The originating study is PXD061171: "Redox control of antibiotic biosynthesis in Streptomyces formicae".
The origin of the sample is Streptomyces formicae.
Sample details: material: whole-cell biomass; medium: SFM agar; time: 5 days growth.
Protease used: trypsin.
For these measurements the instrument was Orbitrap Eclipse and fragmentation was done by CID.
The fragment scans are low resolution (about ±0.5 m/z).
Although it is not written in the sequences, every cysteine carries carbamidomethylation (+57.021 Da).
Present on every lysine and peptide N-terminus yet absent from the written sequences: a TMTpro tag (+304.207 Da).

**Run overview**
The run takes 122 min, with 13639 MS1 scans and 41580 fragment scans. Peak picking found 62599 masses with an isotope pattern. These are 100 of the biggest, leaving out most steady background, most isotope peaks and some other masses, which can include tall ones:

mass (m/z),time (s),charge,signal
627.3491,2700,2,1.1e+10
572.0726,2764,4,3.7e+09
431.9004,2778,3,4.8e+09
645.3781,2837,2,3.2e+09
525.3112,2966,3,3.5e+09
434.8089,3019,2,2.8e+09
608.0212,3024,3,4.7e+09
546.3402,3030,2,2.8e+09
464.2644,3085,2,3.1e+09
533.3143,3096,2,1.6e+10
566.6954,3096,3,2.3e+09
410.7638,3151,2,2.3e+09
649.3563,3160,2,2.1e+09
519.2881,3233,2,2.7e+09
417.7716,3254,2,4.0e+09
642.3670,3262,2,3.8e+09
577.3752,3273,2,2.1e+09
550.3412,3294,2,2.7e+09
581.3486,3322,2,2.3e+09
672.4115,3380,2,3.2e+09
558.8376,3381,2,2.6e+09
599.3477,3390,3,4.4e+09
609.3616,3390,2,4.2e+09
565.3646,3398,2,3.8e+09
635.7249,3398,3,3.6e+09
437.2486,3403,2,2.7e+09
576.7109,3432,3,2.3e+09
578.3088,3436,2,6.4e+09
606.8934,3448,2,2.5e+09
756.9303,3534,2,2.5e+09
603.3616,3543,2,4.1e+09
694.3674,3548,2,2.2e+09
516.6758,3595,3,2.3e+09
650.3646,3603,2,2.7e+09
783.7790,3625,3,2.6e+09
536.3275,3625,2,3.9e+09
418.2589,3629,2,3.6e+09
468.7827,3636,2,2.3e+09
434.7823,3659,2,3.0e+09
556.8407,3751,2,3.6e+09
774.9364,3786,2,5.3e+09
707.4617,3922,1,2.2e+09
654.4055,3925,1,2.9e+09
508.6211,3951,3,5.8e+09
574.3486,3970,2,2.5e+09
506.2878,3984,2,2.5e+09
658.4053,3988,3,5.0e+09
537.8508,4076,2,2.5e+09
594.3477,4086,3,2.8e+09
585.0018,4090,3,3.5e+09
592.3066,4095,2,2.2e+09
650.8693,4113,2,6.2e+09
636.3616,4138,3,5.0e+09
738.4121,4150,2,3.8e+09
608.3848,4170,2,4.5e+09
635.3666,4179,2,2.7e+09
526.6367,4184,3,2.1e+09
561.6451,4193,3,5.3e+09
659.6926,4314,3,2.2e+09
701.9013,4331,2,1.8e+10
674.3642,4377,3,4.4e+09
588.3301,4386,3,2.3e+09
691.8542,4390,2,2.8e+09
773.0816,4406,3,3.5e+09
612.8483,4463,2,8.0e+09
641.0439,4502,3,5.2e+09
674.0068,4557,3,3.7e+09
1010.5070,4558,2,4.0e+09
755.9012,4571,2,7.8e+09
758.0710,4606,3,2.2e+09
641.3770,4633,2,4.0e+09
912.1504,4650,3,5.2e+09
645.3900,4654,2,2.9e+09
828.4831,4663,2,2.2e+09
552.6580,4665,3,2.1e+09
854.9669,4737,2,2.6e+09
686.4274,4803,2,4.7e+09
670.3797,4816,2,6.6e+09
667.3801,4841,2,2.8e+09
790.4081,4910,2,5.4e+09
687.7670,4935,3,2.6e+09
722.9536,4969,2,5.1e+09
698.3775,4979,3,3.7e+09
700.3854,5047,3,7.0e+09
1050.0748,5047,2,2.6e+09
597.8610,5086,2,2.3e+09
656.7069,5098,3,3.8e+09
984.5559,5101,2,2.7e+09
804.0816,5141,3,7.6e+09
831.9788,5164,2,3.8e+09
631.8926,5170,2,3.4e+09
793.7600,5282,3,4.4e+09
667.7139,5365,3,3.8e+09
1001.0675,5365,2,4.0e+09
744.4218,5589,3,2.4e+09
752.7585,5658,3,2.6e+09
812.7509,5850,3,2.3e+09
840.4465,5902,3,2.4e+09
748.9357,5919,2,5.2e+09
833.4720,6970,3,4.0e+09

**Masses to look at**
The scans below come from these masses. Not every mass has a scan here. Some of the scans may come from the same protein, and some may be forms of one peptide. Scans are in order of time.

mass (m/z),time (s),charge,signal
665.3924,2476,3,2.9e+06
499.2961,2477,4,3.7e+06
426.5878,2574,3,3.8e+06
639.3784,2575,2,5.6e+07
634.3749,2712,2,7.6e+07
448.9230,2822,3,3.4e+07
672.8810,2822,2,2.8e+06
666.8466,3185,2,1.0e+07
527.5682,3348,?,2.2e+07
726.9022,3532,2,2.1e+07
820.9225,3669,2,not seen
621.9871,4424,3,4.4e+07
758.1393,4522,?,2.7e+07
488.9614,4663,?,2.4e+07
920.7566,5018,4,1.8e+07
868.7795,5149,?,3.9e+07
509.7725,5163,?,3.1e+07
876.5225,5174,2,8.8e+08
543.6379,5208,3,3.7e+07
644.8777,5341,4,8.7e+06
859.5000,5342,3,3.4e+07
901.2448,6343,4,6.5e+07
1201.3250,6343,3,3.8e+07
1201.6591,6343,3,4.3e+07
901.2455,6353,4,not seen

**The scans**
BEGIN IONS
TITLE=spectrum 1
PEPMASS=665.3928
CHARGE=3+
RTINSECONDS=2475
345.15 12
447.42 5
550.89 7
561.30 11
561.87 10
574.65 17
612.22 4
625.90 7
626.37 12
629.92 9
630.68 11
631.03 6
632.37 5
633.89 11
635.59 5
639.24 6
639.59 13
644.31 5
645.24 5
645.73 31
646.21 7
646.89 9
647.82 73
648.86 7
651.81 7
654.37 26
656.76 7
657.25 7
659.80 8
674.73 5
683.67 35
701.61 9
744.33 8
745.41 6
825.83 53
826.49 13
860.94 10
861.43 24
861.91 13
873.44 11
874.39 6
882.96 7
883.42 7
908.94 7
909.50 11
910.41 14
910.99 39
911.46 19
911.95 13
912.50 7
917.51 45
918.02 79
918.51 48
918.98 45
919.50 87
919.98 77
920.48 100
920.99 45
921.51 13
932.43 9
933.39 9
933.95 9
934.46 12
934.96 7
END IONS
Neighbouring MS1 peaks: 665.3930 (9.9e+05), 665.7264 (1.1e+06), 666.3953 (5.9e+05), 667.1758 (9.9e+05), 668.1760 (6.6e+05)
Peak identities: 345.15 (y3), 447.42 (b2++), 561.30 (b4++), 574.65 (b10+++), 625.90 (b5++), 744.33 (y7), 825.83 (b9++), 861.43 (b10++), 873.44 (y8), 874.39 (y8 isotope), 910.99 (b11++)
Top candidate: KRVEEAQAEAVR 90%

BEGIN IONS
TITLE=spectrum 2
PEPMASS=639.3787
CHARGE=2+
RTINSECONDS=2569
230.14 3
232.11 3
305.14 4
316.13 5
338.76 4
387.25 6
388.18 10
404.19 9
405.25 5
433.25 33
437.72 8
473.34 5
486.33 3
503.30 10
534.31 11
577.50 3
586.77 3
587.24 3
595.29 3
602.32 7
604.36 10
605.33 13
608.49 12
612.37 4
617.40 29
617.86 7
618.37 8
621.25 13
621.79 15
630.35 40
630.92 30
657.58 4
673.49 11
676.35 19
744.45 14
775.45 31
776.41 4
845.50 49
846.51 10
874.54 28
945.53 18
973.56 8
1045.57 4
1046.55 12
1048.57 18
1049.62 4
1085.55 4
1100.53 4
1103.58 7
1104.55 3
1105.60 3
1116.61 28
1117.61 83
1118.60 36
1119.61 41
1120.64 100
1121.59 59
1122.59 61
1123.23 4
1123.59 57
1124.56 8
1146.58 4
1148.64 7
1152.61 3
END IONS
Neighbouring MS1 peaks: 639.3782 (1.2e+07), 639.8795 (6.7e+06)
Peak identities: 232.11 (y2), 316.13 (y3-NH3), 387.25 (y4-NH3), 404.19 (y4), 433.25 (b1), 486.33 (y5-NH3), 503.30 (y5), 534.31 (b2), 587.24 (b3-H2O), 602.32 (y6), 605.33 (b3), 630.35 (prec-H2O++), 673.49 (y7), 676.35 (b4), 744.45 (y8), 775.45 (b5), 776.41 (b5 isotope), 845.50 (y9), 846.51 (y9 isotope), 874.54 (b6), 945.53 (b7), 1046.55 (b8), 1085.55 (b9-H2O), 1103.58 (b9), 1104.55 (b9 isotope)
Top candidate: QTAAVVATGR 99%

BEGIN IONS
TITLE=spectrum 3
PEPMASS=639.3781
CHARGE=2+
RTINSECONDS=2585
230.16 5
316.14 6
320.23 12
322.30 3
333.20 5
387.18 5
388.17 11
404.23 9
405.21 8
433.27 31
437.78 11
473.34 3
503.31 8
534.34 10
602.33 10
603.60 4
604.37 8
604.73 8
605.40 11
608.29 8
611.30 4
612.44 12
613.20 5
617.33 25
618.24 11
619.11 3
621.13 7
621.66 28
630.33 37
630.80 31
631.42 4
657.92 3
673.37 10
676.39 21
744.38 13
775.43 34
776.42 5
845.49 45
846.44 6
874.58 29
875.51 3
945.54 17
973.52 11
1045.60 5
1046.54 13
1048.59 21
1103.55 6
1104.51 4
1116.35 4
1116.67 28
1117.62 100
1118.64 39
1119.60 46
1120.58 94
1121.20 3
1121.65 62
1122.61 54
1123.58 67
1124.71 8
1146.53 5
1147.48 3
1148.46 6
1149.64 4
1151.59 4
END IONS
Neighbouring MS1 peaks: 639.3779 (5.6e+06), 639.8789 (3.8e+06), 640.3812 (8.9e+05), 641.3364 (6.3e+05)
Same precursor as scan 2 and at about the same time. Recurring here: that scan's b8, b9, y4, y5, y6, y7, y8 and y9.
Peak identities: 316.14 (y3-NH3), 333.20 (y3), 387.18 (y4-NH3), 404.23 (y4), 433.27 (b1), 503.31 (y5), 534.34 (b2), 602.33 (y6), 605.40 (b3), 630.33 (prec-H2O++), 673.37 (y7), 676.39 (b4), 744.38 (y8), 775.43 (b5), 776.42 (b5 isotope), 845.49 (y9), 846.44 (y9 isotope), 874.58 (b6), 875.51 (b6 isotope), 945.54 (b7), 1046.54 (b8), 1103.55 (b9), 1104.51 (b9 isotope)
Top candidate: QTAAVVATGR 99%

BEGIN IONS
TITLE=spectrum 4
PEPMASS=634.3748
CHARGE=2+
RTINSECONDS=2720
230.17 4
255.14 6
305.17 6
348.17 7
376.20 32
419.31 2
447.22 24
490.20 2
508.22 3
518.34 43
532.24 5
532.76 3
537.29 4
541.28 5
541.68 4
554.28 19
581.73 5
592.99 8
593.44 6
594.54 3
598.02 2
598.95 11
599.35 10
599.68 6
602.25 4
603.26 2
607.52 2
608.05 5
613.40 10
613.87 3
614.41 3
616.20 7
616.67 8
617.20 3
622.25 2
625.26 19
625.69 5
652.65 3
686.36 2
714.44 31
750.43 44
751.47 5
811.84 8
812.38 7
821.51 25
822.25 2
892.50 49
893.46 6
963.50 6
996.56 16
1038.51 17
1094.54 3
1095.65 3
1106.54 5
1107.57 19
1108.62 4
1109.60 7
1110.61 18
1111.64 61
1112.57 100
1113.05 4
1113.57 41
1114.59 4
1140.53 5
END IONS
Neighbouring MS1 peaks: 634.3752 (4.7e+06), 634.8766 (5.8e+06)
Peak identities: 255.14 (y2-NH3), 348.17 (a1), 376.20 (b1), 419.31 (a2), 447.22 (b2), 518.34 (b3), 537.29 (y6-NH3), 554.28 (y6), 625.26 (prec-H2O++), 714.44 (b5), 750.43 (y8), 751.47 (y8 isotope), 821.51 (y9), 892.50 (y10), 893.46 (y10 isotope), 996.56 (b9)
Top candidate: AAAPVPGGAPR 99%

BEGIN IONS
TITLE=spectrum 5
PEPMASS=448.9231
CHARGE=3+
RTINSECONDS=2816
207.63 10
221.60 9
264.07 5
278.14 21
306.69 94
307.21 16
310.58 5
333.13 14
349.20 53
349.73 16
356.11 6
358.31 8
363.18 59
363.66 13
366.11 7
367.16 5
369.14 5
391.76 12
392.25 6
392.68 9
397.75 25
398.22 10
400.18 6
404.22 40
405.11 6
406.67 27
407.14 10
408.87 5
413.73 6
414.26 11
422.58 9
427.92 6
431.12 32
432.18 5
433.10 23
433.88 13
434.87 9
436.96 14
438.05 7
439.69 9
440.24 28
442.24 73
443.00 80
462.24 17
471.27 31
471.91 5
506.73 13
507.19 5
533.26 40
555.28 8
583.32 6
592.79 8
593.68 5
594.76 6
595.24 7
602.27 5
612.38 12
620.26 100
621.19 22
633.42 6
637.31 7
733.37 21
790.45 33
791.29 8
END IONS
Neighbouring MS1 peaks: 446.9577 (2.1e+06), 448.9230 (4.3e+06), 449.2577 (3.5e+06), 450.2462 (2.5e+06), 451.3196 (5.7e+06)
Peak identities: 221.60 (b1++), 278.14 (b2++), 306.69 (b3++), 310.58 (y6++), 333.13 (y3), 363.18 (b4++), 397.75 (b5-H2O++), 404.22 (y4), 405.11 (y4 isotope), 406.67 (b5++), 414.26 (a1), 442.24 (b1), 443.00 (prec-H2O+++), 462.24 (b6-H2O++), 471.27 (b6++), 506.73 (b7++), 533.26 (y5), 555.28 (b2), 602.27 (y6-H2O), 612.38 (b3), 620.26 (y6), 621.19 (y6 isotope), 733.37 (y7), 790.45 (y8), 791.29 (y8 isotope)
Top candidate: HLGLSEASAR 99%

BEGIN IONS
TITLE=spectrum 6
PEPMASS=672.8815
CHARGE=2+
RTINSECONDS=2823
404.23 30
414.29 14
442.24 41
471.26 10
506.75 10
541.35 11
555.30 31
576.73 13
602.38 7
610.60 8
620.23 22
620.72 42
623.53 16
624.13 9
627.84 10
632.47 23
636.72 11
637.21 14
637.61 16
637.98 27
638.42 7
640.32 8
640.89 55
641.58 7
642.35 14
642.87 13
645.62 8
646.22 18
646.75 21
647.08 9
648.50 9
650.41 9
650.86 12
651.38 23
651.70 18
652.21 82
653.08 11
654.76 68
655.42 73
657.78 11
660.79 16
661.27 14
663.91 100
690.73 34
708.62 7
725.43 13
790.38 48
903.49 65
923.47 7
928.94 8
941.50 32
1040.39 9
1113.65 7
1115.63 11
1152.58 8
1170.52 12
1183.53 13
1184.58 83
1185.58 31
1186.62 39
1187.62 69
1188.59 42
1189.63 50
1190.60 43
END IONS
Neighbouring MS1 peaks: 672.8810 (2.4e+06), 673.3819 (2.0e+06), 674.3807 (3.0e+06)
The same neutral mass as scan 5, at another charge and at about the same time. Recurring here: scan 5's b1, b2, b6++, b7++, y4, y6 and y8.
Peak identities: 404.23 (y4), 414.29 (a1), 442.24 (b1), 471.26 (b6++), 506.75 (b7++), 555.30 (b2), 602.38 (y6-H2O), 620.23 (y6), 663.91 (prec-H2O++), 725.43 (b4), 790.38 (y8), 903.49 (y9), 923.47 (b6-H2O), 941.50 (b6), 1152.58 (b9-H2O), 1170.52 (b9)
Top candidate: HLGLSEASAR 99%

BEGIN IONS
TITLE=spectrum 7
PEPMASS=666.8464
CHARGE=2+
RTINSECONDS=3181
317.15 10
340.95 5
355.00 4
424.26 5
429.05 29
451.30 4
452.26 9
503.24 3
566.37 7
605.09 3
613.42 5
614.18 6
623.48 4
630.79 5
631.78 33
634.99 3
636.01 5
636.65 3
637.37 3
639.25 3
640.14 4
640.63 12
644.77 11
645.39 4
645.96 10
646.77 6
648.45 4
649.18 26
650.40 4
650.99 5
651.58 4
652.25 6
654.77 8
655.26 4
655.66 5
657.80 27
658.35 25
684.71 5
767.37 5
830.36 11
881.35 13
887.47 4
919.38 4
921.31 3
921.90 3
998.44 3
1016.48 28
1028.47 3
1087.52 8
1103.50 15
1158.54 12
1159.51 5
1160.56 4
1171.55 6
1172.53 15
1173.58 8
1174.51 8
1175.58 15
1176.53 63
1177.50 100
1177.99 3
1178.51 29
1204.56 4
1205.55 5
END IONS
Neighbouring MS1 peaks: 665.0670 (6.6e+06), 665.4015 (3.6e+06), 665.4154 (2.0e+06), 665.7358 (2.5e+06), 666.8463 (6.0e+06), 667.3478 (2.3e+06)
Peak identities: 317.15 (y3), 424.26 (a1), 452.26 (b1), 503.24 (y5), 566.37 (b2), 639.25 (a3), 649.18 (y6-NH3 or b3-H2O), 657.80 (prec-H2O++), 767.37 (y7), 830.36 (b4), 881.35 (y8), 887.47 (b5), 998.44 (b6-H2O), 1016.48 (b6), 1087.52 (b7), 1158.54 (b8), 1159.51 (b8 isotope)
Top candidate: FNTYGEAAR 99%

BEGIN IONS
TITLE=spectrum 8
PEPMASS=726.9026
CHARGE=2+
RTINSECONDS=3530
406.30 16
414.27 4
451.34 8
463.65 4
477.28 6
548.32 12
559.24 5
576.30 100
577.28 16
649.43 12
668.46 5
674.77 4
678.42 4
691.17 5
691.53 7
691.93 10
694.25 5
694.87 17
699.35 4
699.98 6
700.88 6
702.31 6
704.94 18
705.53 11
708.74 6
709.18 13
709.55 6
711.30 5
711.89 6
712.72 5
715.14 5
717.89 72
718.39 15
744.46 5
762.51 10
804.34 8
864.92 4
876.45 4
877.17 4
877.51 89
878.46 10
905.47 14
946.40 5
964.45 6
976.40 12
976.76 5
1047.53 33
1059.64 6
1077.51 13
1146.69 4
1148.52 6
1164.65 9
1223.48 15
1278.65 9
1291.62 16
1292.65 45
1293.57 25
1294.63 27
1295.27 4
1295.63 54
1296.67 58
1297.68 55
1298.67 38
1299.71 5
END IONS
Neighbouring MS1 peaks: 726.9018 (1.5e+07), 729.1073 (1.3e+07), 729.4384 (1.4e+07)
Peak identities: 406.30 (b1), 477.28 (b2), 548.32 (b3), 559.24 (y6-NH3), 576.30 (y6), 577.28 (y6 isotope), 649.43 (b4), 717.89 (prec-H2O++), 744.46 (b5-H2O), 762.51 (b5), 804.34 (y8), 877.51 (b6), 878.46 (b6 isotope), 905.47 (y9), 964.45 (b7), 976.40 (y10), 1047.53 (y11), 1059.64 (b8-H2O), 1077.51 (b8), 1146.69 (b9-H2O), 1164.65 (b9), 1278.65 (b11)
Top candidate: TAATLDSLSGGR 99%

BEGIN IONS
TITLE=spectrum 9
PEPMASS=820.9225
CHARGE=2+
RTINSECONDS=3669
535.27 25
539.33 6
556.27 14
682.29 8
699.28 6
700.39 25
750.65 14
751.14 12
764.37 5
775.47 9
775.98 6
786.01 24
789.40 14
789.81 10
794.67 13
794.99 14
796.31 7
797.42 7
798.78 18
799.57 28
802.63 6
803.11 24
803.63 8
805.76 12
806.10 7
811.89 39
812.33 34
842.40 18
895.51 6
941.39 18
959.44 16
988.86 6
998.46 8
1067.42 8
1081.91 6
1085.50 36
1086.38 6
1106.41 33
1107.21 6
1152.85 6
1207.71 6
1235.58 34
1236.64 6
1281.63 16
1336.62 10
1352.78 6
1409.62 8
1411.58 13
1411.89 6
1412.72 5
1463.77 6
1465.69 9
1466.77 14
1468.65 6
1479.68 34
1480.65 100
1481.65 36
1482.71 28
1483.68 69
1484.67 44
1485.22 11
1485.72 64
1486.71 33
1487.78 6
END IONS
Peak identities: 535.27 (b2), 539.33 (y5-NH3), 556.27 (y5), 700.39 (y7), 799.57 (y8), 811.89 (prec-H2O++), 842.40 (b4), 941.39 (b5 or y9-H2O), 959.44 (y9), 998.46 (b6), 1067.42 (b7-H2O), 1085.50 (b7), 1086.38 (b7 isotope), 1106.41 (y10), 1235.58 (y11), 1236.64 (y11 isotope), 1281.63 (b9), 1352.78 (b10), 1466.77 (b11)
Top candidate: TEFCVGSPVANR 99%

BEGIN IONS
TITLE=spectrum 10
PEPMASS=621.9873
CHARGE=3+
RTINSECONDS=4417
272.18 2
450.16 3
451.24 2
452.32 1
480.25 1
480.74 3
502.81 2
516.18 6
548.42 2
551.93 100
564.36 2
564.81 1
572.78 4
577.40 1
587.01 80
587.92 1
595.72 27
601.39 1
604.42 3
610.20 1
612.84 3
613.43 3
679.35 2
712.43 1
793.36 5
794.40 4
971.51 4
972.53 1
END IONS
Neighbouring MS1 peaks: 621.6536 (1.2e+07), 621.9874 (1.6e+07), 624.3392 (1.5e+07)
Peak identities: nothing assigned
Top candidate: none found

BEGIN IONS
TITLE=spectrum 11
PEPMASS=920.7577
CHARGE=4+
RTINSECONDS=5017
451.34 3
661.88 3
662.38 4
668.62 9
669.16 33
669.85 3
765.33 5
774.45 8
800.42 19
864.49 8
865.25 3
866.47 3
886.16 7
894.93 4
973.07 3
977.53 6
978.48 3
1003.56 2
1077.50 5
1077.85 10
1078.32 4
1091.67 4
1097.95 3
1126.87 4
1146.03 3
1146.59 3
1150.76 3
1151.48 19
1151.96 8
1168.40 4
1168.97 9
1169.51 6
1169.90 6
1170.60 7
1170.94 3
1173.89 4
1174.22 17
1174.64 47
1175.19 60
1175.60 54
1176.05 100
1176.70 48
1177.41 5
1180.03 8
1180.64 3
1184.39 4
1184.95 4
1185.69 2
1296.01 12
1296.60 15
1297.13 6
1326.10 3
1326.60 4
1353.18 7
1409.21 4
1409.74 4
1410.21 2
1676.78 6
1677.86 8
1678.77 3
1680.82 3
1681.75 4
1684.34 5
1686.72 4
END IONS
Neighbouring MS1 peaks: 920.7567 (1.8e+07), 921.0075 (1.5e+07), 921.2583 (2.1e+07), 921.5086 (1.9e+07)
Peak identities: 451.34 (y1), 661.88 (y5++), 765.33 (b4), 864.49 (b5), 977.53 (b6), 978.48 (b6 isotope), 1180.03 (b18++), 1296.01 (y16++), 1676.78 (b13), 1677.86 (b13 isotope)
Top candidate: SCNVVLIGNQTADRPWIEYEFKK 90%

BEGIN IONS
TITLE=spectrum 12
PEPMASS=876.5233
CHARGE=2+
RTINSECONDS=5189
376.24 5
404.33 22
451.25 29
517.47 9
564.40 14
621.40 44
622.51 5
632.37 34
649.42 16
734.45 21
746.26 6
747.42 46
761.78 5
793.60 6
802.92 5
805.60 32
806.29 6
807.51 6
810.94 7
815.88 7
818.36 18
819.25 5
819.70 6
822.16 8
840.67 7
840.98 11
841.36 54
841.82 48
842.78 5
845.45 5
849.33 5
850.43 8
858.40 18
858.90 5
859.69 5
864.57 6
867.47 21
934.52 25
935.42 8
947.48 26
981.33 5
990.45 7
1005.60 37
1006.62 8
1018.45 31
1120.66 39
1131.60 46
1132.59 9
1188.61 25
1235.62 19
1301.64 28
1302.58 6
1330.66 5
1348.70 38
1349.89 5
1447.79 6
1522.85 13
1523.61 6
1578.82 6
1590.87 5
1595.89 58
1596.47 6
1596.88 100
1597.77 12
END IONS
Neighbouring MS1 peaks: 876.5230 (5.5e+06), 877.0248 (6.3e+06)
Peak identities: 376.24 (a1), 404.33 (b1), 451.25 (y1), 517.47 (b2), 564.40 (y2), 621.40 (y3), 622.51 (y3 isotope), 632.37 (b3), 734.45 (y4), 747.42 (b4), 805.60 (y5), 818.36 (b5), 819.25 (b5 isotope), 867.47 (prec-H2O++), 934.52 (y6), 935.42 (y6 isotope), 947.48 (b6), 990.45 (a7), 1005.60 (y7), 1006.62 (y7 isotope), 1018.45 (b7), 1120.66 (y8), 1131.60 (b8), 1132.59 (b8 isotope), 1188.61 (b9), 1235.62 (y9), 1301.64 (b10), 1302.58 (b10 isotope), 1330.66 (y10-H2O), 1348.70 (y10), 1349.89 (y10 isotope)
Top candidate: VLDDAEALGLK 99%

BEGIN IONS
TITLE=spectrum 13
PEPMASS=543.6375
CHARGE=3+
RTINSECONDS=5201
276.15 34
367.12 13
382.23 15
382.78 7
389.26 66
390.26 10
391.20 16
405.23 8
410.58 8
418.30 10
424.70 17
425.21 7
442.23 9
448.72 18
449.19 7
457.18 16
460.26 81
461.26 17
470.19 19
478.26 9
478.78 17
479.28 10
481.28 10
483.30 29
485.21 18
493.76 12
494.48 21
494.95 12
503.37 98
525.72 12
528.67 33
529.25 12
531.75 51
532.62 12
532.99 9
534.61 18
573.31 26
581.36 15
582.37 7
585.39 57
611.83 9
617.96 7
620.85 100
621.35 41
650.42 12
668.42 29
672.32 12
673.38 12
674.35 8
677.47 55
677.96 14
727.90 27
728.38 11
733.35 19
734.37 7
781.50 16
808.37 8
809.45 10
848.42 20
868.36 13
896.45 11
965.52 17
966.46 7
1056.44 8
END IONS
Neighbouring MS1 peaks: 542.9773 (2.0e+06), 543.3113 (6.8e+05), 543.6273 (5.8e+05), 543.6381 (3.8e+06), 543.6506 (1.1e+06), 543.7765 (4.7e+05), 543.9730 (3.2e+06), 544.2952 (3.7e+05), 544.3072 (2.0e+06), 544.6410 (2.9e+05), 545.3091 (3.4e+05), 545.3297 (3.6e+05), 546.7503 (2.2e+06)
Peak identities: 276.15 (y2), 367.12 (y6++), 389.26 (y3), 418.30 (b1), 424.70 (y7++), 442.23 (y4-H2O), 448.72 (b5++), 460.26 (y4), 461.26 (y4 isotope), 481.28 (y8++), 528.67 (b6++), 573.31 (y5), 581.36 (b2), 582.37 (b2 isotope), 585.39 (b7++), 611.83 (b8-H2O++), 620.85 (b8++), 650.42 (b3-H2O), 668.42 (b3), 677.47 (b9++), 727.90 (b10++), 733.35 (y6), 734.37 (y6 isotope), 781.50 (b4), 848.42 (y7), 896.45 (b5), 1056.44 (b6)
Top candidate: IYSLDCLALTR 99%

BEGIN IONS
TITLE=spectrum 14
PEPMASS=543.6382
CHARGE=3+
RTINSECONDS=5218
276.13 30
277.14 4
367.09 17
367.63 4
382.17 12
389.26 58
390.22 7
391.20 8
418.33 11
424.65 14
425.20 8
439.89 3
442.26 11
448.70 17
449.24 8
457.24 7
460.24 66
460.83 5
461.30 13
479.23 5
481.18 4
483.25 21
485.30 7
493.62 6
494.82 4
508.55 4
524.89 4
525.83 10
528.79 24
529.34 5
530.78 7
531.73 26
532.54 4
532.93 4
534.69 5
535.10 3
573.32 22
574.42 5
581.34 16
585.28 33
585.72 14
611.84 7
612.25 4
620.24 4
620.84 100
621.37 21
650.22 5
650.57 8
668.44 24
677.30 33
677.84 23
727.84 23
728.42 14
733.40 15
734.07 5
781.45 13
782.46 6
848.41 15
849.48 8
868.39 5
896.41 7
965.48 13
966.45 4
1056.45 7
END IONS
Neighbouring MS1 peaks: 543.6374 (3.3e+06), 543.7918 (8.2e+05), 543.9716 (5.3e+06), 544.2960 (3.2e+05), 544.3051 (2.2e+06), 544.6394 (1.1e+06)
Same precursor as scan 13 and at about the same time. The peaks in common include scan 13's y3, y4, y5, y6, y6++, y7, y7++ and y8++.
Peak identities: 276.13 (y2), 367.09 (y6++), 389.26 (y3), 418.33 (b1), 424.65 (y7++), 442.26 (y4-H2O), 448.70 (b5++), 460.24 (y4), 481.18 (y8++), 524.89 (y9++), 528.79 (b6++), 573.32 (y5), 574.42 (y5 isotope), 581.34 (b2), 585.28 (b7++), 611.84 (b8-H2O++), 620.84 (b8++), 668.44 (b3 or b9-H2O++), 677.30 (b9++), 727.84 (b10++), 733.40 (y6), 781.45 (b4), 782.46 (b4 isotope), 848.41 (y7), 849.48 (y7 isotope), 896.41 (b5), 1056.45 (b6)
Top candidate: IYSLDCLALTR 99%

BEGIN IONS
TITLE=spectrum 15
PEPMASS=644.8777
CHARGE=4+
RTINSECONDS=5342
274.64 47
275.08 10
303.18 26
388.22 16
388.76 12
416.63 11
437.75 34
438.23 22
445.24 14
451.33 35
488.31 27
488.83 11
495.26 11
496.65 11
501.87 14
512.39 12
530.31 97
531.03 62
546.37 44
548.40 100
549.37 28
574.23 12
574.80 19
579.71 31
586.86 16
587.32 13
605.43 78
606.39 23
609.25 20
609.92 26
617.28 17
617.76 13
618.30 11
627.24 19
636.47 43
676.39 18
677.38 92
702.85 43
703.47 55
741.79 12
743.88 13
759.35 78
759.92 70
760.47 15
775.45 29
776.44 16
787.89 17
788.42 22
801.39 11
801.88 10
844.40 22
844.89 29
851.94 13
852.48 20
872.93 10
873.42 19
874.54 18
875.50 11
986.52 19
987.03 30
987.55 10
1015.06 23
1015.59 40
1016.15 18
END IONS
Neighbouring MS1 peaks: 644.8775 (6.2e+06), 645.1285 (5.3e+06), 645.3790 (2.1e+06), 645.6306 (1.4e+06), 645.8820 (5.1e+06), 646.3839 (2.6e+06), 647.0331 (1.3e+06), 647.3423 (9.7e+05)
Peak identities: 303.18 (y3++ or b3++), 445.24 (y6++), 451.33 (y1), 488.31 (b2-H2O or b7++), 501.87 (y7++), 530.31 (y8++ or y2-H2O), 548.40 (y2), 549.37 (y2 isotope), 586.86 (y9++), 587.32 (b3-H2O or y3-H2O), 605.43 (y3), 606.39 (y3 isotope), 617.76 (b10++), 636.47 (y10++), 676.39 (b4), 702.85 (b12++), 743.88 (y13++), 759.35 (b13++), 775.45 (b5), 776.44 (b5 isotope), 788.42 (b14++), 801.39 (y14++), 852.48 (y15++), 872.93 (b16++), 986.52 (y18++ or b18++), 1015.06 (b19++)
Top candidate: NSVAVVTDGSAVLGLGNIGPK 99%

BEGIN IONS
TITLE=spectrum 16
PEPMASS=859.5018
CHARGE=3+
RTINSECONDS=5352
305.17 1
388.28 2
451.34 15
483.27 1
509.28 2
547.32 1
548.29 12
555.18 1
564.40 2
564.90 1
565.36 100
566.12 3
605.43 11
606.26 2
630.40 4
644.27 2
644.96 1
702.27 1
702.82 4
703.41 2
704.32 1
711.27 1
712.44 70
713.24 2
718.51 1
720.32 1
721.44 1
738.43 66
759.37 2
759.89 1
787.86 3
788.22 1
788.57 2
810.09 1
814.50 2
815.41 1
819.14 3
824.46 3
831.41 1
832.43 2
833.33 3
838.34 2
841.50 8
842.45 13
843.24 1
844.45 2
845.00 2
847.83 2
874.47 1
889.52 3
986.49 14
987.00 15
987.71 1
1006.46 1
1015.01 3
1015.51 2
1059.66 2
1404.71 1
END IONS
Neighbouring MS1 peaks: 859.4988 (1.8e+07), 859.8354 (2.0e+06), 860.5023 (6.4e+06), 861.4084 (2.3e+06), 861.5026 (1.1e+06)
The same neutral mass as scan 15, at another charge and at about the same time. Recurring here: scan 15's b12++, b19++, y1, y2 and y3.
Peak identities: 451.34 (y1), 548.29 (y2), 565.36 (b9-H2O++), 605.43 (y3), 606.26 (y3 isotope), 644.27 (b11-H2O++), 702.82 (b12++), 787.86 (b14++), 814.50 (y5-H2O), 815.41 (y5-H2O isotope), 889.52 (y6), 986.49 (b18++ or y18++), 1015.01 (b19++)
Top candidate: NSVAVVTDGSAVLGLGNIGPK 90%

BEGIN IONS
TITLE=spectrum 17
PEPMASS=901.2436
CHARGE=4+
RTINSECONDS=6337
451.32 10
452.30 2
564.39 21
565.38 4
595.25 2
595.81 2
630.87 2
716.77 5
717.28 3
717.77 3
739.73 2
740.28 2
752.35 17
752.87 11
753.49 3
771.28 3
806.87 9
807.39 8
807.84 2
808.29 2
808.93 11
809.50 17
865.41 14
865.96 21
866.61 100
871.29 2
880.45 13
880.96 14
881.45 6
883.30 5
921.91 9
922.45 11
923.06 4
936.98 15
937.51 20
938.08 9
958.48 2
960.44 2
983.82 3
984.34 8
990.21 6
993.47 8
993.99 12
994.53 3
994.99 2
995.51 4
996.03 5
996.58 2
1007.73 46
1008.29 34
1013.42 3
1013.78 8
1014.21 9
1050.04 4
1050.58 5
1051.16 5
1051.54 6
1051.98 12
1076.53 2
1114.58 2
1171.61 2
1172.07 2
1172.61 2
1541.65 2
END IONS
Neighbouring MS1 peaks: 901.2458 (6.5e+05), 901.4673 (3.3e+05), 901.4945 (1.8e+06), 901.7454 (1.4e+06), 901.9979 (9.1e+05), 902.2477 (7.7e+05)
Peak identities: 451.32 (y1), 452.30 (y1 isotope), 564.39 (y2), 565.38 (y2 isotope), 752.35 (b12++), 771.28 (b4-H2O), 806.87 (y12++), 808.93 (b13++), 865.96 (b14++), 880.96 (y13++), 922.45 (b15++), 937.51 (y14++), 993.99 (y15++), 995.51 (b16++), 1050.04 (y16++), 1076.53 (b7)
Top candidate: NLEQTGEIADGALLIFPAAEHLEETALK 90%

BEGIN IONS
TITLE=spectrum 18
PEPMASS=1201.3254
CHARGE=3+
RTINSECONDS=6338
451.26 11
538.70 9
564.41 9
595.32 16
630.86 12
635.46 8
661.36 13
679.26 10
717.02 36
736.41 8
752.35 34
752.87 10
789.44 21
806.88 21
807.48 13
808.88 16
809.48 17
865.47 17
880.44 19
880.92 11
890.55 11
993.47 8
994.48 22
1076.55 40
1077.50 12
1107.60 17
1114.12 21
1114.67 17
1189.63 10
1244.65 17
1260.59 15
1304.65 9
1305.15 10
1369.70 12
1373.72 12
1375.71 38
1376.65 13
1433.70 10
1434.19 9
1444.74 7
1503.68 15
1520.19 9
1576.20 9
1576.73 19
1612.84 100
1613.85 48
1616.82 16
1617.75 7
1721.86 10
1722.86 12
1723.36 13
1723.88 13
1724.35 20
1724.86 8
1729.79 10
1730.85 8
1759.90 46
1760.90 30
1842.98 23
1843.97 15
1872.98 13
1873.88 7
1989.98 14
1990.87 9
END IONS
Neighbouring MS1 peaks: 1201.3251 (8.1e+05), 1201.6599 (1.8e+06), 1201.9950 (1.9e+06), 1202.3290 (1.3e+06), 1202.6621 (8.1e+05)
The same neutral mass as scan 17, at another charge and at about the same time. Recurring here: scan 17's b7, b12++, b13++, y1, y2 and y12++.
Peak identities: 451.26 (y1), 564.41 (y2), 595.32 (b8++), 630.86 (b9++), 635.46 (y3), 661.36 (b3), 717.02 (b11++), 736.41 (y4), 752.35 (b12++), 789.44 (b4), 806.88 (y12++), 808.88 (b13++), 865.47 (y5), 890.55 (b5), 993.47 (y15++), 994.48 (y6), 1076.55 (b7), 1077.50 (b7 isotope), 1107.60 (y7), 1114.12 (y18++), 1189.63 (b8), 1244.65 (y8), 1260.59 (b9), 1305.15 (b22++), 1369.70 (b23++), 1373.72 (y9), 1375.71 (b10), 1376.65 (b10 isotope), 1433.70 (b24++), 1444.74 (y10), 1503.68 (b12), 1520.19 (b26++), 1576.73 (b27++), 1612.84 (y12), 1613.85 (y12 isotope), 1616.82 (b13), 1617.75 (b13 isotope), 1729.79 (b14), 1730.85 (b14 isotope), 1759.90 (y13), 1760.90 (y13 isotope), 1842.98 (b15), 1843.97 (b15 isotope), 1872.98 (y14), 1873.88 (y14 isotope), 1989.98 (b16), 1990.87 (b16 isotope)
Top candidate: NLEQTGEIADGALLIFPAAEHLEETALK 99%

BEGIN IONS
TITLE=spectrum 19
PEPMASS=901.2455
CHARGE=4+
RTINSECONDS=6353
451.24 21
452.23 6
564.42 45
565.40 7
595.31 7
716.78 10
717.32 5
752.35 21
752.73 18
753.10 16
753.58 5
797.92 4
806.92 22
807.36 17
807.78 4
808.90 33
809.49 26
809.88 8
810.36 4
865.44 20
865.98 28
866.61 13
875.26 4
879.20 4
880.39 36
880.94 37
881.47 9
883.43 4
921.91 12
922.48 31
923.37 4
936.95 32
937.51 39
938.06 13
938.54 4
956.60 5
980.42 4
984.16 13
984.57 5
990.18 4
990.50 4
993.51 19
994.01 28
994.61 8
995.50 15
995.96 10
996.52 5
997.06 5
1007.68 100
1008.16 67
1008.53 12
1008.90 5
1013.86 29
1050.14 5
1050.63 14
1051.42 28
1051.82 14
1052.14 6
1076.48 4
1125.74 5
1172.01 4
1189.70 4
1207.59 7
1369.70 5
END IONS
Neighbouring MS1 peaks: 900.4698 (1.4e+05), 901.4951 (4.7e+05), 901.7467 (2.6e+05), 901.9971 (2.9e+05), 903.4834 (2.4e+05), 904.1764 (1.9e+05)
Same neutral mass as scan 18, in a different charge state and at about the same time. Recurring here: scan 18's b7, b8, b12++, b13++, y1, y2 and y12++.
Peak identities: 451.24 (y1), 452.23 (y1 isotope), 564.42 (y2), 565.40 (y2 isotope), 752.35 (b12++), 806.92 (y12++), 808.90 (b13++), 865.44 (y5 or b14++), 880.94 (y13++), 922.48 (b15++), 937.51 (y14++), 984.57 (y15-H2O++), 994.01 (y15++), 995.50 (b16++), 1050.14 (y16++), 1076.48 (b7), 1189.70 (b8)
Top candidate: NLEQTGEIADGALLIFPAAEHLEETALK 90%

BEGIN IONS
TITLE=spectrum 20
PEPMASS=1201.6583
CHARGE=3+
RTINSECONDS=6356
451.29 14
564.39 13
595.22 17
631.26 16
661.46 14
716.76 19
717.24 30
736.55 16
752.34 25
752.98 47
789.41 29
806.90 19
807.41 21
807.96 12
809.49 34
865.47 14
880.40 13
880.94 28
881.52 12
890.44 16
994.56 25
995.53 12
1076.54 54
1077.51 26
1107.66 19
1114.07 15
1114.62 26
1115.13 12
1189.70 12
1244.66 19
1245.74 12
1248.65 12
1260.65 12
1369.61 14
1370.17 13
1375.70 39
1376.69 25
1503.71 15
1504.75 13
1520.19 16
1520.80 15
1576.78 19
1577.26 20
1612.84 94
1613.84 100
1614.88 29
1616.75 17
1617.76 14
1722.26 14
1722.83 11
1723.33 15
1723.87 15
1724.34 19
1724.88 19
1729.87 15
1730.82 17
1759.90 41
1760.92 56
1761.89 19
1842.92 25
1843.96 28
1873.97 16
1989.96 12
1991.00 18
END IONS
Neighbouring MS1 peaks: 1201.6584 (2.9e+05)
Peak identities: 451.29 (y1), 564.39 (y2), 661.46 (b3), 736.55 (y4), 752.34 (b12++), 789.41 (b4), 806.90 (y12++), 865.47 (y5), 890.44 (b5), 994.56 (y6), 1076.54 (b7), 1077.51 (b7 isotope), 1107.66 (y7), 1114.62 (y18++), 1189.70 (b8), 1244.66 (y8), 1245.74 (y8 isotope), 1248.65 (b21++), 1260.65 (b9), 1369.61 (b23++), 1375.70 (b10), 1376.69 (b10 isotope), 1503.71 (b12), 1504.75 (b12 isotope), 1520.19 (b26++), 1576.78 (b27++), 1612.84 (y12), 1613.84 (y12 isotope), 1616.75 (b13), 1617.76 (b13 isotope), 1729.87 (b14), 1730.82 (b14 isotope), 1759.90 (y13), 1842.92 (b15), 1843.96 (b15 isotope), 1989.96 (b16), 1991.00 (b16 isotope)
Top candidate: NLEQTGEIADGALLIFPAAEHLEETALK picked at isotope +1 99%

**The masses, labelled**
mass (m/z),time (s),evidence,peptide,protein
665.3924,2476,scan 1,KRVEEAQAEAVR,Putative M protein (A0A291QGF4)
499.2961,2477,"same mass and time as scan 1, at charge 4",KRVEEAQAEAVR,Putative M protein (A0A291QGF4)
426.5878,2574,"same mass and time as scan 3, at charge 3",QTAAVVATGR,NAD-dependent malic enzyme (A0ABY3X089)
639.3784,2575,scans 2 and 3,QTAAVVATGR,NAD-dependent malic enzyme (A0ABY3X089)
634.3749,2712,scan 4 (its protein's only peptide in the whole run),AAAPVPGGAPR,Uncharacterized protein (A0A291QFD5) (rests on one peptide)
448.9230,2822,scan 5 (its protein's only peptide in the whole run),HLGLSEASAR,Aldo-keto reductase (A0A291Q4G3) (rests on one peptide)
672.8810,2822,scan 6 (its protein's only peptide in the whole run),HLGLSEASAR,Aldo-keto reductase (A0A291Q4G3) (rests on one peptide)
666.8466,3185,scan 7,FNTYGEAAR,Xylose isomerase-like TIM barrel domain-containing protein (A0A291QK58)
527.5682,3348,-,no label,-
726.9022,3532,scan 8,TAATLDSLSGGR,Putative ATP/GTP-binding protein (A0A291Q429)
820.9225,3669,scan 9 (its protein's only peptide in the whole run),TEFCVGSPVANR,Secreted protein (A0A291QJT7) (rests on one peptide)
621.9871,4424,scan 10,no label,-
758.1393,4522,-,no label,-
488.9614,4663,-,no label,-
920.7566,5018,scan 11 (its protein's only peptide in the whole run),SCNVVLIGNQTADRPWIEYEFKK,Thoeris protein ThsB TIR-like domain-containing protein (A0A291QB50) (rests on one peptide)
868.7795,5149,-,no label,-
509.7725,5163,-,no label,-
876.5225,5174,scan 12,VLDDAEALGLK,Xylose isomerase-like TIM barrel domain-containing protein (A0A291QK58)
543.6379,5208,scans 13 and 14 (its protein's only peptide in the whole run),IYSLDCLALTR,purM (rests on one peptide)
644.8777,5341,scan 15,NSVAVVTDGSAVLGLGNIGPK,NAD-dependent malic enzyme (A0ABY3X089)
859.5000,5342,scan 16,NSVAVVTDGSAVLGLGNIGPK,NAD-dependent malic enzyme (A0ABY3X089)
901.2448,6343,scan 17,NLEQTGEIADGALLIFPAAEHLEETALK,Putative ATP/GTP-binding protein (A0A291Q429)
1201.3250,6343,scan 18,NLEQTGEIADGALLIFPAAEHLEETALK,Putative ATP/GTP-binding protein (A0A291Q429)
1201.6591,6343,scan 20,NLEQTGEIADGALLIFPAAEHLEETALK picked at isotope +1,Putative ATP/GTP-binding protein (A0A291Q429)
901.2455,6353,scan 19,NLEQTGEIADGALLIFPAAEHLEETALK,Putative ATP/GTP-binding protein (A0A291Q429)

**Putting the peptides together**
- Scans 2, 3, 15 and 16: 2 peptides of NAD-dependent malic enzyme (J4032_31740, A0ABY3X089). These scans cover residues 140-160 and 380-389 of its 477 residues.
- Scans 7 and 12: 2 peptides of Xylose isomerase-like TIM barrel domain-containing protein (KY5_6940, A0A291QK58). These scans cover residues 151-161 and 186-194 of its 354 residues.
- Scans 8, 17, 18, 19 and 20: 2 peptides of Putative ATP/GTP-binding protein (KY5_1502c, A0A291Q429). These scans cover residues 77-88 and 173-200 of its 351 residues.